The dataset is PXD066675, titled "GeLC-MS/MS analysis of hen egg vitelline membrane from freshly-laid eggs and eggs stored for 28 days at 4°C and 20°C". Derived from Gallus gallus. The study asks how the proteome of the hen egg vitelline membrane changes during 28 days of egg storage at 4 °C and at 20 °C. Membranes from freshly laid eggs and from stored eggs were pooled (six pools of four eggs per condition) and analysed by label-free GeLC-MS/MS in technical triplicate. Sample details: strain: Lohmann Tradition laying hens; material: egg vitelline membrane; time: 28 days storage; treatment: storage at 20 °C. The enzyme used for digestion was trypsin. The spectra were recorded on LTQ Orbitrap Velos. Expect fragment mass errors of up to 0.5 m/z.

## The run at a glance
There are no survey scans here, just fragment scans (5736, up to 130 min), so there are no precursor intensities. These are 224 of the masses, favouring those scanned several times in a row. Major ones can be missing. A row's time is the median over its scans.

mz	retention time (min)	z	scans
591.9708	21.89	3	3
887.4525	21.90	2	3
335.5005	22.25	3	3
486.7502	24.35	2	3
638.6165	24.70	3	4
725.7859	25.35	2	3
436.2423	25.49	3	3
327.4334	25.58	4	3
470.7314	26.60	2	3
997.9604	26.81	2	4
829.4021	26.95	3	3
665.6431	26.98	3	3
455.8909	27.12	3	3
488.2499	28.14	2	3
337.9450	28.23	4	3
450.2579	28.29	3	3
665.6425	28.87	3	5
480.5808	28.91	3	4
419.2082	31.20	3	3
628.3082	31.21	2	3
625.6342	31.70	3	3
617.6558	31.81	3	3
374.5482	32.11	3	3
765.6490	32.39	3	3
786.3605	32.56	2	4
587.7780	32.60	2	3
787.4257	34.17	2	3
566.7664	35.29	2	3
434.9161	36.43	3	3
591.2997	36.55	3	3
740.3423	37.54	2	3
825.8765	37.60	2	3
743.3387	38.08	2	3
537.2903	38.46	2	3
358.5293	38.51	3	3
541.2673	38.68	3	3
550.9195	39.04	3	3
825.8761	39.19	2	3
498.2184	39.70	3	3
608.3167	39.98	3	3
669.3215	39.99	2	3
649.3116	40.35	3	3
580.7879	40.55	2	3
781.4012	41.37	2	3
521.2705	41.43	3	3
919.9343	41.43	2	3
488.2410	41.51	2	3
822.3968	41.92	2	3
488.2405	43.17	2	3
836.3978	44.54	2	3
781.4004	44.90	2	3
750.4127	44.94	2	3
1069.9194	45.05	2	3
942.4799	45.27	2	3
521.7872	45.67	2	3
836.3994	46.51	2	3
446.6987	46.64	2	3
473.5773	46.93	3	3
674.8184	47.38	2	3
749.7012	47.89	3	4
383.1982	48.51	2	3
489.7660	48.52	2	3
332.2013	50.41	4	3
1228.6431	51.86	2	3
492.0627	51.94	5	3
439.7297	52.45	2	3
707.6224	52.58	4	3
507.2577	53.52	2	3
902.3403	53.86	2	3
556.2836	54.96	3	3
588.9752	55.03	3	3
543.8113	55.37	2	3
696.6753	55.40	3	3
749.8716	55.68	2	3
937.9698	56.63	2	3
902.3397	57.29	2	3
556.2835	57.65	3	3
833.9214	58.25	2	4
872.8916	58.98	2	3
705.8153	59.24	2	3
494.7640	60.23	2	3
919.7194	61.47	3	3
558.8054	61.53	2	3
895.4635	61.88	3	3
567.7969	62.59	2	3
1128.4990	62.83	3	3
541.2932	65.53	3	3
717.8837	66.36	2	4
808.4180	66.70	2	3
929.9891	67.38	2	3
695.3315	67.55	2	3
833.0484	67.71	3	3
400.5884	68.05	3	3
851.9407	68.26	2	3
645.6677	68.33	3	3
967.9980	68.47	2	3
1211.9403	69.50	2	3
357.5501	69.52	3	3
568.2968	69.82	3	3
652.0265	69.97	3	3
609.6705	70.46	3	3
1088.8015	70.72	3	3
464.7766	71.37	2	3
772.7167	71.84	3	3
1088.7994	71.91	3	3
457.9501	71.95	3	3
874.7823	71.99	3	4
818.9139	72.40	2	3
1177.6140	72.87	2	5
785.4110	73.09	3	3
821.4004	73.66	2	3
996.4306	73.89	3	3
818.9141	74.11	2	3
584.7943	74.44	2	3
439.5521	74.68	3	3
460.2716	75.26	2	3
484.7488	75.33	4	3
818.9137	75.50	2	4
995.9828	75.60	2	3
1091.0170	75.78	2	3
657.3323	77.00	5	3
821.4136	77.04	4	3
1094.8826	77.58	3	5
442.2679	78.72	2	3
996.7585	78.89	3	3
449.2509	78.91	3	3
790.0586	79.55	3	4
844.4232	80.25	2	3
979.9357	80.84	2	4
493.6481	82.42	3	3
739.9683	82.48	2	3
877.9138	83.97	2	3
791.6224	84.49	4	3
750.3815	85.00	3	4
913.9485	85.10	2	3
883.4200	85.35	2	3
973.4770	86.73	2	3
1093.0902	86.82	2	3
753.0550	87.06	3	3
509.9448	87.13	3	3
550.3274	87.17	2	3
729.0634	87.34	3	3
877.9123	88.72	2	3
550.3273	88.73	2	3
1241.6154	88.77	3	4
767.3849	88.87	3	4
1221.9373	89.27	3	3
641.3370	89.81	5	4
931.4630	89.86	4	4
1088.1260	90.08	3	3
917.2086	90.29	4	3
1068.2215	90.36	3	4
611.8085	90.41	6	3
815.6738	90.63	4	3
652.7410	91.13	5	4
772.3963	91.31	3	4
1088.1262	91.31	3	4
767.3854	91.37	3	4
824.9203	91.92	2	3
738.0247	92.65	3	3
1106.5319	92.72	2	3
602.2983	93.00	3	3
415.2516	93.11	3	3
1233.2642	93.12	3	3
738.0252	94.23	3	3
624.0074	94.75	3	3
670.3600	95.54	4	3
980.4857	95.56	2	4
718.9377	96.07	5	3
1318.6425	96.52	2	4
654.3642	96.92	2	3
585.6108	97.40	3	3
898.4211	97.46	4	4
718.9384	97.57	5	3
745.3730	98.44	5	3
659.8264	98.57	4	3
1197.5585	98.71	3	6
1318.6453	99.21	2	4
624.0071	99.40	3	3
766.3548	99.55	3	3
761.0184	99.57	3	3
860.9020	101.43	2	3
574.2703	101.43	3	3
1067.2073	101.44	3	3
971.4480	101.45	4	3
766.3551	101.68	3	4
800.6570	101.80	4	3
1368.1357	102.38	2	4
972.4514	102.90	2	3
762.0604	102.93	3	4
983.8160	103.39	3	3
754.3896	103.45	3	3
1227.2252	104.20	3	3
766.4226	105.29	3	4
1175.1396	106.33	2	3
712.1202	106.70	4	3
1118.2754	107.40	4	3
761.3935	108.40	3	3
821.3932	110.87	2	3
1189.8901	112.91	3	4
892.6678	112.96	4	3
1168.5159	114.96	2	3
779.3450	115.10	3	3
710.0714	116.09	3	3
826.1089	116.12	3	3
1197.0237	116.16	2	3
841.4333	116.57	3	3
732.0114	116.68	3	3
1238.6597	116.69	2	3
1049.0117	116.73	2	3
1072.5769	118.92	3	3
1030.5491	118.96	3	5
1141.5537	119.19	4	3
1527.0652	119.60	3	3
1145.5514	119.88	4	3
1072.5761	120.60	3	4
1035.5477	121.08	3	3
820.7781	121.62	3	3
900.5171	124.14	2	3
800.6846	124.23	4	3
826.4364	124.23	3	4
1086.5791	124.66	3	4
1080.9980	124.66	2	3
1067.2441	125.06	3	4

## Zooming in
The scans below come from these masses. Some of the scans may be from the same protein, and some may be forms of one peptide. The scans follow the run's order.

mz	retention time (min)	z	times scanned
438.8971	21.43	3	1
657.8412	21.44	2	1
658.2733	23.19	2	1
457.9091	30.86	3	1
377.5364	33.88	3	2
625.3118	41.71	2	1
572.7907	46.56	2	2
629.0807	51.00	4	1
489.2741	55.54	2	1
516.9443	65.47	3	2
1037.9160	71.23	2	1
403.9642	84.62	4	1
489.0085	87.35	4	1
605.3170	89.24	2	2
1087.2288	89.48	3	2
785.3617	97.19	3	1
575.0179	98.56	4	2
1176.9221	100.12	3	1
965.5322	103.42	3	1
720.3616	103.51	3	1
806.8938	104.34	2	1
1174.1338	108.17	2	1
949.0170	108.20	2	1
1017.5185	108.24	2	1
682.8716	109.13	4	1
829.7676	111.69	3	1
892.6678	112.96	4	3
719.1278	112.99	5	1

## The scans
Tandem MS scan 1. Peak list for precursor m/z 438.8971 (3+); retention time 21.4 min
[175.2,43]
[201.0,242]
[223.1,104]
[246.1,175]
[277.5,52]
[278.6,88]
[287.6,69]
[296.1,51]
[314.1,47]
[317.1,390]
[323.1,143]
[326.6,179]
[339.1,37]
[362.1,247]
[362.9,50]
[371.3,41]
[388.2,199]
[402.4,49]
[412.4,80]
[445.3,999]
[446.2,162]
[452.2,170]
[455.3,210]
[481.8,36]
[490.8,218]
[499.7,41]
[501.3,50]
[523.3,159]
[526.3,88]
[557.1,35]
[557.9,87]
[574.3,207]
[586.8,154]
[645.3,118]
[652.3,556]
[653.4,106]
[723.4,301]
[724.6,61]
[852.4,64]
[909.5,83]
Best hit: EALRAEAEGAAAR - near certain, 99%
Protein: Olfactomedin-like protein 3 (OLFML3, Q25C36)
Explained peaks: 445.3: y5, 652.3: b6-H2O, 317.1: y3, 723.4: b7-H2O, 362.1: b7-H2O(2+), 201.0: b2, 490.8: b10-H2O(2+), 455.3: b9-H2O(2+), 574.3: y6, 388.2: y4, 326.6: b6-H2O(2+), 246.1: y2, 452.2: b4-H2O, 446.2: y5 M+1, 523.3: b5-H2O, 323.1: y7(2+), 645.3: y7, 653.4: b6-H2O M+1, 223.1: y5(2+), 526.3: b11-H2O(2+), 278.6: y6-H2O(2+), 557.9: y11(2+), 909.5: b9-H2O, 287.6: y6(2+), 852.4: b8-H2O, 724.6: b7-H2O M+1, 296.1: b3-H2O, 501.3: y10(2+), 314.1: b3, 175.2: y1, 371.3: b7(2+), 499.7: b10(2+)

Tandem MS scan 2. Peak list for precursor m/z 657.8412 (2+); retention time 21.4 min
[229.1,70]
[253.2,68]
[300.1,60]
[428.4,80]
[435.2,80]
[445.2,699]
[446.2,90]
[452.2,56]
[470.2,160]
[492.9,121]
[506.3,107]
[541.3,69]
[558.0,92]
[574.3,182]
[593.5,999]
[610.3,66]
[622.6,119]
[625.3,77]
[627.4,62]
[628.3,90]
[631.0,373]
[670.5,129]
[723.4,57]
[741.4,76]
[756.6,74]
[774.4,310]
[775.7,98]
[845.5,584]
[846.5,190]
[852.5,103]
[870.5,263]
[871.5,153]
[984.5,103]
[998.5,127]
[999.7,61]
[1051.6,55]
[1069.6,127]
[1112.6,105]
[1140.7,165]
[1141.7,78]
The same neutral mass as scan 1, in a different charge state and at about the same time. Recurring here: that scan's y5, y6 and y11(2+).
Best hit: EALRAEAEGAAAR - near certain, 99%
Protein: Olfactomedin-like protein 3 (OLFML3, Q25C36)
Explained peaks: 593.5: y12(2+), 445.2: y5, 845.5: y9, 774.4: y8, 870.5: b8, 846.5: y9 M+1, 574.3: y6, 1140.7: b12, 470.2: b4, 871.5: b8 M+1, 670.5: b6, 998.5: b10, 1069.6: b11, 1112.6: a12, 852.5: b8-H2O, 984.5: y10-NH3, 558.0: y11(2+), 628.3: y7-NH3, 446.2: y5 M+1, 428.4: y5-NH3, 1141.7: b12 M+1, 741.4: b7, 756.6: y8-H2O, 229.1: y2-NH3, 541.3: b5, 627.4: y7-H2O, 300.1: y3-NH3, 723.4: b7-H2O, 452.2: b4-H2O, 1051.6: b11-H2O

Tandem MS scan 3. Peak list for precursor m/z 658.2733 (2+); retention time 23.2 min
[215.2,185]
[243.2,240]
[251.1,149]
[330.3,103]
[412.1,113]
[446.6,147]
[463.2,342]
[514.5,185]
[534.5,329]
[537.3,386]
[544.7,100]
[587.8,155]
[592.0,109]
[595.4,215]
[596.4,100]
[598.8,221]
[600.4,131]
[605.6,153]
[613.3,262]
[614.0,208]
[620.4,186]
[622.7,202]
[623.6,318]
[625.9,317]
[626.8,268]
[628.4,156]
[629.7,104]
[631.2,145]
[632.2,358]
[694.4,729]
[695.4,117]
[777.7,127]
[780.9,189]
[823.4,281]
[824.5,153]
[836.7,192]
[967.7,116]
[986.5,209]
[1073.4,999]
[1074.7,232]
Best hit: LESYEC(cam)AC(cam)QR - near certain, 99%
Protein: Agrin (AGRN, P31696)
Explained peaks: 1073.4: y8, 694.4: y5, 537.3: y8(2+), 463.2: y3, 534.5: y4, 823.4: y6, 243.2: b2, 986.5: y7, 215.2: a2, 824.5: y6 M+1, 695.4: y5 M+1, 330.3: b3

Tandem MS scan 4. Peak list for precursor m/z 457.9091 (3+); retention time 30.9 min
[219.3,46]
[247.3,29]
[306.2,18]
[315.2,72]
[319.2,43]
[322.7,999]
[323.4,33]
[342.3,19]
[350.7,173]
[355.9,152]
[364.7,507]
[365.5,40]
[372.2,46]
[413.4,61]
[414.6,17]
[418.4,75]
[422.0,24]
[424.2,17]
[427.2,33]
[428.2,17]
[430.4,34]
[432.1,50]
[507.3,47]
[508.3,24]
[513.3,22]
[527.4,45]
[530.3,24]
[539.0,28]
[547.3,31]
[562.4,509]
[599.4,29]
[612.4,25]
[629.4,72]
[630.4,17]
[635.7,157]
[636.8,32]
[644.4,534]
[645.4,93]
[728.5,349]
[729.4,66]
Best hit: ARNTWVPVEGSR - near certain, 99%
Protein: Zona pellucida sperm-binding protein 3 (ZP3, P79762)
Explained peaks: 322.7: y6(2+), 644.4: y6, 364.7: b6(2+), 728.5: b6, 355.9: b6-H2O(2+), 645.4: y6 M+1, 629.4: b5, 729.4: b6 M+1, 413.4: b7(2+), 372.2: y7(2+), 527.4: b9(2+), 319.2: y3, 547.3: y5, 599.4: b11(2+), 612.4: b5-NH3, 530.3: y5-NH3, 342.3: b3, 630.4: b5 M+1

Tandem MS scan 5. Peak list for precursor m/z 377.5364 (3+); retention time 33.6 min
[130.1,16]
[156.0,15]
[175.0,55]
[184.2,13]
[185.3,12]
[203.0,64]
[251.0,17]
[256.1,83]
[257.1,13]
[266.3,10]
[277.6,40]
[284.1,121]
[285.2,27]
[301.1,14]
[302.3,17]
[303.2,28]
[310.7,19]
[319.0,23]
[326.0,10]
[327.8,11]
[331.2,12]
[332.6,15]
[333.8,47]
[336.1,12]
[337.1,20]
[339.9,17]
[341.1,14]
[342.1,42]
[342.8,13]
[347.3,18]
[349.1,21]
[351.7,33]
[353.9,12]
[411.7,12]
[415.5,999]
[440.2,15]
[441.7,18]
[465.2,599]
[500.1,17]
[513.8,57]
Best hit: DSVYILH(cam)AR - toss-up, 55%
Protein: Zona pellucida glycoprotein 1 (ZP1, A0A8V0Z7G6), if the peptide is right
Explained peaks: 415.5: y6(2+), 465.2: b4 or y7(2+), 284.1: b3-H2O, 203.0: b2, 333.8: y5(2+)

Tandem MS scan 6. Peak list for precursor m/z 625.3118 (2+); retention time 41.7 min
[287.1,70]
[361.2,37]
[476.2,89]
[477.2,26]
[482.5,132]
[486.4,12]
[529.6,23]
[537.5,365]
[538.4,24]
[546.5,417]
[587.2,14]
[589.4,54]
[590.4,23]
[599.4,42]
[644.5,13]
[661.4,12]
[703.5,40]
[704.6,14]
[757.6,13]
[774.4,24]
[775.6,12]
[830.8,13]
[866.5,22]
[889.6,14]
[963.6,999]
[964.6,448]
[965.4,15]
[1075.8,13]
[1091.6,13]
Best hit: SAQPYNLDSVR - near certain, 99%
Protein: Zona pellucida glycoprotein 1 (ZP1, A0A8V0Z7G6)
Explained peaks: 963.6: y8, 964.6: y8 M+1, 546.5: y9(2+), 537.5: y9-H2O(2+), 482.5: y8(2+), 476.2: y4, 287.1: b3, 589.4: y5, 703.5: y6, 361.2: y3, 477.2: y4 M+1, 774.4: b7, 590.4: y5 M+1, 866.5: y7, 704.6: y6 M+1, 775.6: b7 M+1, 661.4: b6

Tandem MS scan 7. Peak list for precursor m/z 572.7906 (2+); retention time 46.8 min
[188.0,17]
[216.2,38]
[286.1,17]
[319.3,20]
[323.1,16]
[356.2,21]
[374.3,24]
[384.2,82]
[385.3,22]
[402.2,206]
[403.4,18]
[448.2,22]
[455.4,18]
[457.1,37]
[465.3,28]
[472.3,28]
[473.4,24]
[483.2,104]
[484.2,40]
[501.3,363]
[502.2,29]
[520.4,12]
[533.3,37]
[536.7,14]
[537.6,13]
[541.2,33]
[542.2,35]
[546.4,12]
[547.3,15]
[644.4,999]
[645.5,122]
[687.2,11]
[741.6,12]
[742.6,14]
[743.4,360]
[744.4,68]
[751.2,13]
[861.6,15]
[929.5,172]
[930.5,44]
Relative to scan 4, the neutral mass is about 227.14 Da lighter. Recurring here: scan 4's y3 and y6. Moved by the same mass: that scan's b5 to 402.2 (b3 here), b6 to 501.3 (b4 here).
Best hit: NTWVPVEGSR - near certain, 99%
Protein: Zona pellucida sperm-binding protein 3 (ZP3, P79762)
Explained peaks: 644.4: y6, 501.3: b4, 743.4: y7, 402.2: b3, 929.5: y8, 645.5: y6 M+1, 483.2: b4-H2O, 384.2: b3-H2O, 744.4: y7 M+1, 930.5: y8 M+1, 216.2: b2, 502.2: b4 M+1, 465.3: y8(2+), 374.3: a3, 385.3: b3-H2O M+1, 448.2: y4, 319.3: y3

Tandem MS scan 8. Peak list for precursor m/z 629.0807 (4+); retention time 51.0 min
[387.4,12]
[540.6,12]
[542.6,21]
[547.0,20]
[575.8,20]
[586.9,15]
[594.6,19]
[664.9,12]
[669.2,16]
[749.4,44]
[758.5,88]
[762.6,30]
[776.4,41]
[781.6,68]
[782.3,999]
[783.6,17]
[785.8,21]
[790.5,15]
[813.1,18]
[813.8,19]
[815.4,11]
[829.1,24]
Best hit: AVAGSHPVAVQC(cam)QEAQLVVTVH(cam)R - long shot, 20%; AVAGSHPVAVQC(cam)QE(cam)AQLVVTVHR - long shot, 10%
The peaks do not settle the modification site.
Protein: Zona pellucida sperm-binding protein 3 (ZP3, P79762), if the peptide is right
Explained peaks (top candidate): 758.5: y20(3+), 542.6: y13(3+)

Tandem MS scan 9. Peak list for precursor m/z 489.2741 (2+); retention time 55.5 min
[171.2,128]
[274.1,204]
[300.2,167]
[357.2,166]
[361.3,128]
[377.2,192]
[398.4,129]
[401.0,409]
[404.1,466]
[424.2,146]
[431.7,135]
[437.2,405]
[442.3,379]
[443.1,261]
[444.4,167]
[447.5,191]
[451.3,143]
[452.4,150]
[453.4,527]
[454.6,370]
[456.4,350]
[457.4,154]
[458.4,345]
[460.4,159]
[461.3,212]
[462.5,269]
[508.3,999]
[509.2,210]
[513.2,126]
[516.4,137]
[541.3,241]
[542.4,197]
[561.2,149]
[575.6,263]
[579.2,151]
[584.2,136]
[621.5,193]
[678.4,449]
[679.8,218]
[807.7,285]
Best hit: GIEGIAYVR - near certain, 99%
Protein: Complement C4A (Chido/Rodgers blood group) (C4A, A0A8V0XH43)
Explained peaks: 508.3: y4, 404.1: y7(2+), 678.4: y6, 437.2: y3, 541.3: b6, 509.2: y4 M+1, 274.1: y2, 621.5: y5, 300.2: b3, 357.2: b4, 171.2: b2

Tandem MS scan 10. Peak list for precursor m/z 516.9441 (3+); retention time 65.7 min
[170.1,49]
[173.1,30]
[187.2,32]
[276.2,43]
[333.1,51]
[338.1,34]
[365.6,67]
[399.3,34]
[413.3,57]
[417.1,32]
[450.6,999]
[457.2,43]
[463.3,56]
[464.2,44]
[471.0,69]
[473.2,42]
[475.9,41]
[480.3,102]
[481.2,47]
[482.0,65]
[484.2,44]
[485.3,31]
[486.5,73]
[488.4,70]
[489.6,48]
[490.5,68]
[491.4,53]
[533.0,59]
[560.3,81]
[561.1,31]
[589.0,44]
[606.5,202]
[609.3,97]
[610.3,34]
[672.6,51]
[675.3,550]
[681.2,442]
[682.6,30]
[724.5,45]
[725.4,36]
Best hit: TVHFKVLDEFGTR - near certain, 99%
Protein: Zona pellucida glycoprotein 1 (ZP1, A0A8V0Z7G6)
Explained peaks: 450.6: y11(3+), 675.3: y11(2+), 606.5: y10(2+), 480.3: y4, 609.3: y5, 533.0: y9(2+), 413.3: b7(2+), 333.1: y3, 276.2: y2, 610.3: y5 M+1, 338.1: b3, 173.1: a2

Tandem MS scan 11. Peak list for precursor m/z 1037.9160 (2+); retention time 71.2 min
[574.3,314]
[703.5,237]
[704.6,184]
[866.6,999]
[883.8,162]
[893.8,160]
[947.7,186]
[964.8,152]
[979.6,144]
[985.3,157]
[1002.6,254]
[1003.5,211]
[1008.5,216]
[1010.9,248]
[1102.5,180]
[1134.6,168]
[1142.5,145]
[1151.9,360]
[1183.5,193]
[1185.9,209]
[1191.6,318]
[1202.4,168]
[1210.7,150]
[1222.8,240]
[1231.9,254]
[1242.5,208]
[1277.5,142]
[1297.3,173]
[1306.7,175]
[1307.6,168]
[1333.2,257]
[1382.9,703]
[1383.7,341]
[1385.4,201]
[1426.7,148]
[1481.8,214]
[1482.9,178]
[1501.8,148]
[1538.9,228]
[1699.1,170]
Best hit: C(cam)ESGC(cam)VC(cam)ADGLYENLDGR - near certain, 99%
Protein: Mucin-6 (MUC6, F1NBL0)
Explained peaks: 866.6: y7, 1382.9: y12, 1151.9: y10, 1383.7: y12 M+1, 1191.6: b11-H2O, 574.3: y5, 1222.8: y11, 703.5: y6, 1481.8: y13, 1482.9: y13 M+1, 1699.1: y15, 1134.6: y10-NH3, 893.8: y16(2+), 1501.8: b13, 979.6: y8

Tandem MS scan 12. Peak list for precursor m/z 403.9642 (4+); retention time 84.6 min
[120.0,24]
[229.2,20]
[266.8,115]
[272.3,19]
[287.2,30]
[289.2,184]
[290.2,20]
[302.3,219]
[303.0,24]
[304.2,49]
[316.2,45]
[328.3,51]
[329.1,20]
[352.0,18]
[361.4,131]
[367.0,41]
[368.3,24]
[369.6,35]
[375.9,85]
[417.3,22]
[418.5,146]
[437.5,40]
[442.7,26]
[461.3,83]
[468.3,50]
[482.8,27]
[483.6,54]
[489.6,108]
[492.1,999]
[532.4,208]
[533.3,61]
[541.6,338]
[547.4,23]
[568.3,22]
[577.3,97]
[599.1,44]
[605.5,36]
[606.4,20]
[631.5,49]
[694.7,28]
Best hit: FRIDVFRFAGDNR - near certain, 99%
Protein: Zona pellucida sperm-binding protein 3 (ZP3, P79762)
Explained peaks: 492.1: y8(2+), 541.6: y9(2+) or b8(2+), 532.4: b4 or y5, 289.2: y2, 418.5: y7(2+), 361.4: y9(3+) or b8(3+), 266.8: b4(2+) or y5(2+), 489.6: y12(3+), 577.3: b9(2+), 461.3: y4, 631.5: b5, 304.2: b2, 316.2: b5(2+), 605.5: b10(2+), 417.3: b3

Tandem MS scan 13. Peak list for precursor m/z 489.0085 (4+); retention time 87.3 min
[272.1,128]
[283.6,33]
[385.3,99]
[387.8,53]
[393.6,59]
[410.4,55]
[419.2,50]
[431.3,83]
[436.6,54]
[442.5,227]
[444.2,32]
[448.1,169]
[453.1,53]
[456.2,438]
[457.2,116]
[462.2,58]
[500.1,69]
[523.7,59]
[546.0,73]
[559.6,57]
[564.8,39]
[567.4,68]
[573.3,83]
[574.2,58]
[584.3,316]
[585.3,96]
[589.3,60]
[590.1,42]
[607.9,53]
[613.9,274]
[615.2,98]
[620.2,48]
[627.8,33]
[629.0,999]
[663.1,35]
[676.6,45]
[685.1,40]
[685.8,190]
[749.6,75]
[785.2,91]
Best hit: LYRLDLSENQIQAIPR and an aluminium ion in place of three protons (+23.958 Da), position not fixed by the fragments - very likely, 90%
Protein: Slit homolog 2 protein (SLIT2, A0A8V0Y6V4)
Explained peaks: 629.0: b10(2+), 456.2: y4, 584.3: y5, 685.8: b11(2+), 272.1: y2, 457.2: y4 M+1, 385.3: y3, 585.3: y5 M+1, 785.2: b13(2+), 431.3: b7(2+), 564.8: b9(2+)

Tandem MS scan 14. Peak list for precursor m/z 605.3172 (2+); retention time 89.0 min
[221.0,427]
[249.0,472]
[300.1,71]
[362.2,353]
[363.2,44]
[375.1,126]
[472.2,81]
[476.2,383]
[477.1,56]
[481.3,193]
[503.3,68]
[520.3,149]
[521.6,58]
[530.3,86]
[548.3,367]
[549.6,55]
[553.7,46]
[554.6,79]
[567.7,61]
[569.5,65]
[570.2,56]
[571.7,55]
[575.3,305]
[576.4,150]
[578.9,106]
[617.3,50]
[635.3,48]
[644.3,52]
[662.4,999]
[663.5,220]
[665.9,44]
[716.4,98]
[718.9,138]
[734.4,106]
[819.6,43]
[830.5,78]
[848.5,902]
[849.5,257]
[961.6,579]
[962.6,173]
Best hit: TFLWSVTAER - near certain, 99%
Protein: Alpha-2-macroglobulin like 1 (A2ML1, A0A8V0ZQ48)
Explained peaks: 662.4: y6, 848.5: y7, 961.6: y8, 249.0: b2, 221.0: a2, 476.2: y4, 548.3: b4, 362.2: b3, 575.3: y5, 849.5: y7 M+1, 663.5: y6 M+1, 481.3: y8(2+), 962.6: y8 M+1, 576.4: y5 M+1, 520.3: a4, 375.1: y3, 734.4: b6, 716.4: b6-H2O, 530.3: b4-H2O, 472.2: y8-H2O(2+), 830.5: y7-H2O, 477.1: y4 M+1, 644.3: y6-H2O, 617.3: b5-H2O, 635.3: b5, 363.2: b3 M+1

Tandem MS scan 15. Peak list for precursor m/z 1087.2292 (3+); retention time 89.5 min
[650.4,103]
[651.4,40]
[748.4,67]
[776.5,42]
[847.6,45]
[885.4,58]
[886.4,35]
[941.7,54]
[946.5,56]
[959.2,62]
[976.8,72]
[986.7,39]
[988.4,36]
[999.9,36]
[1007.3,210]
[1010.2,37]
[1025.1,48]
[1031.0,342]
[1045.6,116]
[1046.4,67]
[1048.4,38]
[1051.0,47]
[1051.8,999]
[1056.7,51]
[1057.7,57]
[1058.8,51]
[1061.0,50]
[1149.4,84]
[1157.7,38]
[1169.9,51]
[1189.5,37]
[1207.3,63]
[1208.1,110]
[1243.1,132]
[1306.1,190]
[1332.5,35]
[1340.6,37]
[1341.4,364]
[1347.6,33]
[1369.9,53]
Best hit: AVAGSH(cam)PVAVQC(cam)QEAQLVVTVHRDLFGTGR - long shot, 35%
Protein: Zona pellucida sperm-binding protein 3 (ZP3, P79762), if the peptide is right
Explained peaks: 1051.8: b20(2+), 1031.0: y28(3+), 1007.3: y27(3+), 1306.1: b24(2+), 1243.1: y22(2+), 650.4: y6, 1207.3: y21(2+), 946.5: b10, 1056.7: b11-H2O, 847.6: b9, 776.5: b8, 651.4: y6 M+1

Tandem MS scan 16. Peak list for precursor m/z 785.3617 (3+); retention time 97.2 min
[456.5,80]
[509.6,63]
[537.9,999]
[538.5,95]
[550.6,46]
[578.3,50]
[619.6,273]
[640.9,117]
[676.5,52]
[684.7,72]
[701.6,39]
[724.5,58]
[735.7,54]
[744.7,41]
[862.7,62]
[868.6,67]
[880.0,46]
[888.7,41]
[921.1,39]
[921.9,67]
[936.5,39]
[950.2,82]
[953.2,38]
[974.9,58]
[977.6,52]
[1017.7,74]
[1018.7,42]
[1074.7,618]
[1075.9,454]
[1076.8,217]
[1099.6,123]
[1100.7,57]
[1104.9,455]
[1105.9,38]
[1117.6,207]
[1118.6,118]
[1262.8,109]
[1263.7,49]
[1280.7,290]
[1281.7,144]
Best hit: IATDESYSSYYPDAD(cam)YPLVK - long shot, 25%; IATDESYSSYYPD(cam)ADYPLVK - long shot, 10%
The peaks do not settle the modification site.
Protein: Zona pellucida glycoprotein 1 (ZP1, A0A8V0Z7G6), if the peptide is right
Explained peaks (top candidate): 537.9: y9(2+), 1074.7: y9, 1104.9: b19(2+), 1075.9: y9 M+1, 1280.7: b11, 619.6: y5, 1117.6: b10, 1281.7: b11 M+1, 1099.6: b10-H2O, 1118.6: b10 M+1, 640.9: b11(2+), 950.2: b16(2+), 456.5: y4, 868.6: b15(2+), 862.7: y7, 1100.7: b10-H2O M+1, 744.7: y12(2+), 936.5: b9-H2O

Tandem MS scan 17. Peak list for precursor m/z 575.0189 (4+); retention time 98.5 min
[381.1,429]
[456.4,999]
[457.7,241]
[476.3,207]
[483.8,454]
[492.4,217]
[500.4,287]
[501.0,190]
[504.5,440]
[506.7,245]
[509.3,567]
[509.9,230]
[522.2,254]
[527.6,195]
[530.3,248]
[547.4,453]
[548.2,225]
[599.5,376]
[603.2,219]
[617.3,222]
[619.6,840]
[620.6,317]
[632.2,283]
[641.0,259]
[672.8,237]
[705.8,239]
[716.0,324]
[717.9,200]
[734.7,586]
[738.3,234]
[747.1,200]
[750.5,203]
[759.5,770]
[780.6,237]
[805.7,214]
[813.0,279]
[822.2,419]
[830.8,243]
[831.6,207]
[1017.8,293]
Best hit: IATDESYSSYYPDADYPLVK - near certain, 99%
Protein: Zona pellucida glycoprotein 1 (ZP1, A0A8V0Z7G6)
Explained peaks: 456.4: y4, 619.6: y5, 759.5: y13(2+), 734.7: y6, 599.5: b6-H2O, 716.0: y12(2+), 620.6: y5 M+1, 1017.8: y9, 641.0: b11(2+), 530.3: b5, 672.8: y11(2+), 780.6: b7, 617.3: b6, 805.7: y7, 747.1: b13(2+)

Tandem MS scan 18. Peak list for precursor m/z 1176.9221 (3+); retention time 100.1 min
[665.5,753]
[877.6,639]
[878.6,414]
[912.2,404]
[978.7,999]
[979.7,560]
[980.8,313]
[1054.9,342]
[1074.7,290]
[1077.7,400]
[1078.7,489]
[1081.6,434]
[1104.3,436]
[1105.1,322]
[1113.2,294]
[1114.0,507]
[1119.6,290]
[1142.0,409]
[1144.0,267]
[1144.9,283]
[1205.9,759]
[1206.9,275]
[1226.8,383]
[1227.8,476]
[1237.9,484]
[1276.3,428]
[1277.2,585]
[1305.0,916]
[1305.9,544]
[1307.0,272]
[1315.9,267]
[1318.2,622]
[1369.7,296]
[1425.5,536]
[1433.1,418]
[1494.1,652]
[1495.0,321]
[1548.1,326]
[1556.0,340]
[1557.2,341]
Best hit: SSLNAAHNTVTFAAGLHEC(cam)GSVVQVTPDTLIYR - very likely, 90%
Protein: Zona pellucida sperm-binding protein 3 (ZP3, P79762)
Explained peaks: 978.7: y8, 1305.0: y11, 1205.9: y10, 665.5: y5, 877.6: y7, 979.7: y8 M+1, 1305.9: y11 M+1, 1081.6: y30(3+), 1276.3: b25(2+), 1433.1: b28(2+), 878.6: y7 M+1, 1077.7: y9, 1226.8: b24(2+), 1557.2: b16 M+1, 1556.0: b16, 1548.1: y14, 1206.9: y10 M+1, 1144.0: y21(2+)

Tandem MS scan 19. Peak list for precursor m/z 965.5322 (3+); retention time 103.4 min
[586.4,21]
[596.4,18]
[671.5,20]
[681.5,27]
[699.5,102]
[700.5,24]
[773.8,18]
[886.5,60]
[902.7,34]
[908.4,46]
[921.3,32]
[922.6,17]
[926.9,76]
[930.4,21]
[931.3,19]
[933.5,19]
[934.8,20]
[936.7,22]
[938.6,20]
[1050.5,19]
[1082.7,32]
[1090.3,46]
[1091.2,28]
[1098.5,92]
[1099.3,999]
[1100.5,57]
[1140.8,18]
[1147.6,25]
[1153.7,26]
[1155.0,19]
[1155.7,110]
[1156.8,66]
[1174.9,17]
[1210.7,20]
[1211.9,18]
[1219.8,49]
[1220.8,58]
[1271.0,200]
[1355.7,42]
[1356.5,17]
Best hit: GKGLTEIPTNLPETITEIRLEQNSIK - very likely, 90%
Protein: Slit homolog 2 protein (SLIT2, A0A8V0Y6V4)
Explained peaks: 699.5: b7, 1098.5: y19(2+), 1219.8: y21(2+), 1082.7: y9-H2O, 681.5: b7-H2O, 1153.7: b21(2+), 586.4: b6, 671.5: a7, 1210.7: y21-H2O(2+)

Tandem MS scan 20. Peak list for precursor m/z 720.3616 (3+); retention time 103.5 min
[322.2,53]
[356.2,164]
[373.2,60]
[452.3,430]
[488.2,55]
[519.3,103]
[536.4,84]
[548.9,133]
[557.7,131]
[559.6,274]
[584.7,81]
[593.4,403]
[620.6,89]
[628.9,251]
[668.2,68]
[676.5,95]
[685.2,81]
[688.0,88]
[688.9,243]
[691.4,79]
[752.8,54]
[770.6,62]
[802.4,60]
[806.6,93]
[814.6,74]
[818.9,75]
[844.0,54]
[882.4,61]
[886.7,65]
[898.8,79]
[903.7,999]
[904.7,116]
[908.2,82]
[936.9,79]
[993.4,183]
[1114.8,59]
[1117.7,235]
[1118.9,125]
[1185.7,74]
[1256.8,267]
Best hit: IDLSNNQISEAAPDAFQGLR - very likely, 90%
Protein: Slit homolog 2 protein (SLIT2, A0A8V0Y6V4)
Explained peaks: 903.7: y8, 452.3: y8(2+), 593.4: b11(2+), 1256.8: b12, 628.9: b12(2+), 993.4: b19(2+), 548.9: b10-H2O(2+), 904.7: y8 M+1, 806.6: y7, 688.0: y13(2+), 908.2: b17(2+), 584.7: b11-H2O(2+), 898.8: b8, 936.9: b18(2+), 691.4: y6, 1185.7: b11, 886.7: y8-NH3, 770.6: b15(2+), 1114.8: b10, 488.2: y9(2+), 844.0: b16(2+)

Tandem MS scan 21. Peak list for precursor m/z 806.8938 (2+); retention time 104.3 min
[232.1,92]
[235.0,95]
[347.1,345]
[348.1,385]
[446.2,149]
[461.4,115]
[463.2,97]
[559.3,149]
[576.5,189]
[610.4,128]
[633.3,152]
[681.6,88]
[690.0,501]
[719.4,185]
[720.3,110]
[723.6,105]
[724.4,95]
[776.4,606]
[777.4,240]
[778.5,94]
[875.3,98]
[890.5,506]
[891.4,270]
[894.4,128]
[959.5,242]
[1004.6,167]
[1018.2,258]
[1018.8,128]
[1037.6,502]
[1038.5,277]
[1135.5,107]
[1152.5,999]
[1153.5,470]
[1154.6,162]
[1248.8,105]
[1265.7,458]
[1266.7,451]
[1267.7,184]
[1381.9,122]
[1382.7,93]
Best hit: YAIIDFNGC(cam)LVDGR - near certain, 99%
Protein: Zona pellucida sperm-binding protein 3 (ZP3, P79762)
Explained peaks: 1152.5: y10, 776.4: y7, 890.5: y8, 1037.6: y9, 690.0: y12(2+), 1153.5: y10 M+1, 1265.7: y11, 348.1: b3, 347.1: y3, 1038.5: y9 M+1, 891.4: y8 M+1, 777.4: y7 M+1, 576.5: b5 or y10(2+), 719.4: y6, 633.3: y11(2+), 559.3: y5, 446.2: y4, 894.4: b8, 461.4: b4, 720.3: y6 M+1, 1135.5: y10-NH3, 723.6: b6, 235.0: b2, 232.1: y2

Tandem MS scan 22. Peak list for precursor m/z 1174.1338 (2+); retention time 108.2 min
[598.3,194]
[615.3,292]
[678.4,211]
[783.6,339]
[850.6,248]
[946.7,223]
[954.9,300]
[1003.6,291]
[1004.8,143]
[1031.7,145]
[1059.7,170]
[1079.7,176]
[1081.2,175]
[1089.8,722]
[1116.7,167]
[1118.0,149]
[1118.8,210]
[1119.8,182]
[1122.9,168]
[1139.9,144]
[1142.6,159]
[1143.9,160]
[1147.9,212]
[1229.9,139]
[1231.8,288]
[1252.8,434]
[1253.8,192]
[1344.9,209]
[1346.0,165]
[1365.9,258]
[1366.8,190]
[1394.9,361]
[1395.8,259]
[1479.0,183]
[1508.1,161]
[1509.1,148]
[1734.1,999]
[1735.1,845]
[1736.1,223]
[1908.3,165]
Best hit: GIPKDVTELYLDGNQFTLVPK - very likely, 90%
Protein: Slit homolog 2 protein (SLIT2, A0A8V0Y6V4)
Explained peaks: 1394.9: y12, 1003.6: y9, 1231.8: y11, 1395.8: y12 M+1, 946.7: y8, 1118.8: y10, 1344.9: b12, 1119.8: y10 M+1, 1116.7: b10, 1346.0: b12 M+1, 1508.1: y13, 1509.1: y13 M+1, 1031.7: y18-H2O(2+), 1004.8: y9 M+1, 1229.9: b11

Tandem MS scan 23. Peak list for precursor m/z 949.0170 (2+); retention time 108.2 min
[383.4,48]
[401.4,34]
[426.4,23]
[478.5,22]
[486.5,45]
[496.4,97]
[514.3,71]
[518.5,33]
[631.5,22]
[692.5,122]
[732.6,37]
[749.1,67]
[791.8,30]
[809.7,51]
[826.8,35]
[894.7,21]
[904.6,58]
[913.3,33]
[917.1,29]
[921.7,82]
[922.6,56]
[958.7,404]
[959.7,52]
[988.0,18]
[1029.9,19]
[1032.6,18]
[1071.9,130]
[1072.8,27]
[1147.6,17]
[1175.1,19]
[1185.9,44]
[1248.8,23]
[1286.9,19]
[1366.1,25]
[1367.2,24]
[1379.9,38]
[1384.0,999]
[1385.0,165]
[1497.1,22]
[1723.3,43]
Best hit: GLTEIPTNLPETITEIR - near certain, 99%
Protein: Slit homolog 2 protein (SLIT2, A0A8V0Y6V4)
Explained peaks: 1384.0: y12, 958.7: y8, 1385.0: y12 M+1, 1071.9: y9, 692.5: y12(2+), 496.4: b5-H2O, 921.7: b9-H2O, 514.3: b5, 749.1: y13(2+), 959.7: y8 M+1, 809.7: b8-NH3, 383.4: b4-H2O, 486.5: a5, 1185.9: y10, 1723.3: b16, 1379.9: b13, 732.6: y6, 826.8: b8, 401.4: b4, 518.5: y4, 1072.8: y9 M+1, 1366.1: y12-H2O, 1367.2: y12-H2O M+1, 1248.8: b12-H2O, 1497.1: y13, 631.5: y5, 1286.9: y11

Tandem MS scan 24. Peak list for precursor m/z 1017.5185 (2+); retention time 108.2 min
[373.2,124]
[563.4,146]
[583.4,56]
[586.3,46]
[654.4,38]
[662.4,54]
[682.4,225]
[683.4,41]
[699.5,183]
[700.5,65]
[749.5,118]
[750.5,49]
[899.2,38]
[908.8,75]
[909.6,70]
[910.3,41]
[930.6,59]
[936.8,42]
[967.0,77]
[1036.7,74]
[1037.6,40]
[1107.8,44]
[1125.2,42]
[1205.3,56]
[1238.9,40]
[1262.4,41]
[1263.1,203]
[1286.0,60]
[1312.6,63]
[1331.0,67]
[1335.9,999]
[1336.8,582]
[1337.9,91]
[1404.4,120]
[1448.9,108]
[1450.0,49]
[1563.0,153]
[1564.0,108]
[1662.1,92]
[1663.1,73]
Best hit: C(cam)LVVNLPSDSSLSVTWTR - near certain, 99%
Protein: Ig-like domain-containing protein (A0A8V0XLK0)
Explained peaks: 1335.9: y12, 1336.8: y12 M+1, 682.4: b6-NH3, 699.5: b6, 1563.0: y14, 563.4: y4, 373.2: b3, 749.5: y6, 1564.0: y14 M+1, 1448.9: y13, 1662.1: y15, 1036.7: y9, 1663.1: y15 M+1, 700.5: b6 M+1, 1286.0: b12, 662.4: y5, 750.5: y6 M+1, 1450.0: y13 M+1, 586.3: b5, 683.4: b6-NH3 M+1, 1037.6: y9 M+1, 1238.9: y11

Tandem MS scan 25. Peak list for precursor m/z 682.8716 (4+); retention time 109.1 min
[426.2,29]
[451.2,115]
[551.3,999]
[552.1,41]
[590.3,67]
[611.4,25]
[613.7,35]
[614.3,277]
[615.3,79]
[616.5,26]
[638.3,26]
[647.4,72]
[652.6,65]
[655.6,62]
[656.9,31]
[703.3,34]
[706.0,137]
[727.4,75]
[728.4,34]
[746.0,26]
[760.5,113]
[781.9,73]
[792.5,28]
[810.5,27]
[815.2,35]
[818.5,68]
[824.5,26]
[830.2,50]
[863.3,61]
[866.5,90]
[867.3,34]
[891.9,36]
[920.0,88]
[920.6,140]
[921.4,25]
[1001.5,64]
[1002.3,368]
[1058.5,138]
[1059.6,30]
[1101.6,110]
Best hit: IKLPYPWVGTGHLVYGGYLYYIR - near certain, 99%
Protein: Olfactomedin-like protein 3 (OLFML3, Q25C36)
Explained peaks: 614.3: y4, 1058.5: b19(2+), 706.0: b19(3+), 451.2: y3, 760.5: b20(3+), 866.5: y15(2+), 920.0: b17(2+), 727.4: y5, 1001.5: b18(2+), 728.4: y5 M+1

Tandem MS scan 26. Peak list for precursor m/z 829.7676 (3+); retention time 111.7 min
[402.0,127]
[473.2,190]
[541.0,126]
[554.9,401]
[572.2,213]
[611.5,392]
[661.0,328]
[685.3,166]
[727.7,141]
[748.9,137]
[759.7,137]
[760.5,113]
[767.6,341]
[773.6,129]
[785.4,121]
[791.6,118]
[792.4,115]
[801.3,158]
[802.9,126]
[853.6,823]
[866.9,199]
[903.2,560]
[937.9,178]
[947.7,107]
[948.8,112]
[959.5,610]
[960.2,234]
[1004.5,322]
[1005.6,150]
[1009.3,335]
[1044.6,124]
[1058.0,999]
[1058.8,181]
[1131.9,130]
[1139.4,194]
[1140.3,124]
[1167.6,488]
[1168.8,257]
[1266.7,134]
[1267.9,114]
Relative to scan 25, this peptide measures about 241.18 Da lighter. The peaks in common include that scan's y5 and y15(2+). Shifted by that mass, divided by the ion's charge: that scan's b19(2+) to 937.9 (b17(2+) here).
Best hit: LPYPWVGTGHLVYGGYLYYIR - near certain, 98%
Protein: Olfactomedin-like protein 3 (OLFML3, Q25C36)
Explained peaks: 1058.0: y18(2+), 1167.6: y9, 554.9: b10(2+), 611.5: b11(2+), 1009.3: y17(2+), 661.0: b12(2+), 1004.5: y8, 1168.8: y9 M+1, 866.9: y15(2+), 1139.4: y19(2+), 937.9: b17(2+), 1005.6: y8 M+1, 727.7: y5, 1266.7: y10, 785.4: a7, 1267.9: y10 M+1, 947.7: y7

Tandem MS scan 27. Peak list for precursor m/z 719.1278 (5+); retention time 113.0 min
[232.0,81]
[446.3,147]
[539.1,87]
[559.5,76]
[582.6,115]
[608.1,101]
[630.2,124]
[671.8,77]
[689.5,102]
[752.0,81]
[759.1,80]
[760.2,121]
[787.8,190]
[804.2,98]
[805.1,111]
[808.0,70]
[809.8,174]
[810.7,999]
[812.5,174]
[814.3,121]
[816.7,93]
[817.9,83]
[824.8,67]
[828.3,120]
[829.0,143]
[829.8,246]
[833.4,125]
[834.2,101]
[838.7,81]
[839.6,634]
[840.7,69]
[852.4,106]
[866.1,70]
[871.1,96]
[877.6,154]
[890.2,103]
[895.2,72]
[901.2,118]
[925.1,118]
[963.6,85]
Best hit: LFVDSC(cam)VAALSPDGDSSPHYAIIDFNGC(cam)LVDGR, carrying an aluminium ion in place of three protons (+23.958 Da) at an undetermined site - toss-up, 40%
Protein: Zona pellucida sperm-binding protein 3 (ZP3, P79762), if the peptide is right
Explained peaks: 810.7: y22(3+), 839.6: y23(3+), 829.8: b16(2+), 446.3: y4, 890.2: y8, 963.6: b9, 232.0: y2, 559.5: y5

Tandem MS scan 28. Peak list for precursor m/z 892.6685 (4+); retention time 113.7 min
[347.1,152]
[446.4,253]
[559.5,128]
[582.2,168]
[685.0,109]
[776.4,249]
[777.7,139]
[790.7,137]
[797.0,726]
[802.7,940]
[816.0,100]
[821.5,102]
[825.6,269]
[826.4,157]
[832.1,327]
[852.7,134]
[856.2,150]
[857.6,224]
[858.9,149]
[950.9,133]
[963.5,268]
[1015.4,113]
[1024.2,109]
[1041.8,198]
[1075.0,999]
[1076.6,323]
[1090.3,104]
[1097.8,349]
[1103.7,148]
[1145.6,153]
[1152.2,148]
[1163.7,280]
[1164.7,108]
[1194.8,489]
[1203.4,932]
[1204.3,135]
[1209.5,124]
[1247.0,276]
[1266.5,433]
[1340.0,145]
Compared with scan 21, the neutral mass is about 1954.87 Da heavier. Recurring here: scan 21's y3, y4 and y7.
Best hit: LFVDSC(cam)VAALSPDGDSSPHYAIIDFNGC(cam)LVDGR - very likely, 90%
Protein: Zona pellucida sperm-binding protein 3 (ZP3, P79762)
Explained peaks: 802.7: y22(3+), 1203.4: y22(2+), 1266.5: b24(2+), 1076.6: b10, 1163.7: b11, 1247.0: y23(2+), 963.5: b9, 446.4: y4, 776.4: y7, 1145.6: b11-H2O or y21-H2O(2+), 347.1: y3, 1152.2: b22(2+), 1340.0: b25(2+), 1164.7: b11 M+1, 821.5: b7

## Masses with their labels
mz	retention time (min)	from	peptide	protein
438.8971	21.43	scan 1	EALRAEAEGAAAR	OLFML3
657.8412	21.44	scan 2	EALRAEAEGAAAR	OLFML3
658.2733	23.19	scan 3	LESYEC(cam)AC(cam)QR	AGRN
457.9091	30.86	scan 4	ARNTWVPVEGSR	ZP3
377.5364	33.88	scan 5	DSVYILH(cam)AR (uncertain)	ZP1, if the peptide is right
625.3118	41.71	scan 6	SAQPYNLDSVR	ZP1
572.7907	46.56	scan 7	NTWVPVEGSR	ZP3
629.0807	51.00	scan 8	AVAGSHPVAVQC(cam)QEAQLVVTVH(cam)R (only a guess)	ZP3, if the peptide is right
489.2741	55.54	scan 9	GIEGIAYVR	C4A
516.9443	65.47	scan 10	TVHFKVLDEFGTR	ZP1
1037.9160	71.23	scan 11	C(cam)ESGC(cam)VC(cam)ADGLYENLDGR	MUC6
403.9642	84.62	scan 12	FRIDVFRFAGDNR	ZP3
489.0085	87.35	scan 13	LYRLDLSENQIQAIPR with an aluminium ion in place of three protons (+23.958 Da); the site is not settled	SLIT2
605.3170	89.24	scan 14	TFLWSVTAER	A2ML1
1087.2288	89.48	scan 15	AVAGSH(cam)PVAVQC(cam)QEAQLVVTVHRDLFGTGR (only a guess)	ZP3, if the peptide is right
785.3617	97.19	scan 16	IATDESYSSYYPDAD(cam)YPLVK (only a guess)	ZP1, if the peptide is right
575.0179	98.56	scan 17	IATDESYSSYYPDADYPLVK	ZP1
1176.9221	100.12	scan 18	SSLNAAHNTVTFAAGLHEC(cam)GSVVQVTPDTLIYR	ZP3
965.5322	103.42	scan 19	GKGLTEIPTNLPETITEIRLEQNSIK	SLIT2
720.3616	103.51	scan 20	IDLSNNQISEAAPDAFQGLR	SLIT2
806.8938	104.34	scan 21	YAIIDFNGC(cam)LVDGR	ZP3
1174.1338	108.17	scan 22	GIPKDVTELYLDGNQFTLVPK	SLIT2
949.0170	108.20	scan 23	GLTEIPTNLPETITEIR	SLIT2
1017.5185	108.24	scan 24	C(cam)LVVNLPSDSSLSVTWTR	Ig-like domain-containing protein (A0A8V0XLK0)
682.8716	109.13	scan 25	IKLPYPWVGTGHLVYGGYLYYIR	OLFML3
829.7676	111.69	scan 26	LPYPWVGTGHLVYGGYLYYIR	OLFML3
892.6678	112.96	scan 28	LFVDSC(cam)VAALSPDGDSSPHYAIIDFNGC(cam)LVDGR	ZP3
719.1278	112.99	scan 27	LFVDSC(cam)VAALSPDGDSSPHYAIIDFNGC(cam)LVDGR + an aluminium ion in place of three protons (+23.958 Da) (site open) (only a guess)	ZP3, if the peptide is right

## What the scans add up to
- Scans 1, 2, 25 and 26: 3 peptides of Olfactomedin-like protein 3 (OLFML3, Q25C36). These scans cover residues 72-84 and 199-221 of its 392 residues.
- Scans 4, 7, 12, 18, 21 and 28: 6 peptides of Zona pellucida sperm-binding protein 3 (ZP3, P79762). These scans cover residues 93-125, 224-256, 276-288 and 318-329 of its 437 residues. Scans 8, 15 and 27 may belong here too.
- Scans 6, 10 and 17: 3 peptides of Zona pellucida glycoprotein 1 (ZP1, A0A8V0Z7G6). These scans cover residues 91-103, 707-717 and 822-841 of its 1100 residues. Scans 5 and 16 may belong here too.
- Scans 13, 19, 20, 22 and 23: 5 peptides of Slit homolog 2 protein (SLIT2, A0A8V0Y6V4). These scans cover residues 128-143, 291-316, 332-351 and 746-766 of its 1533 residues.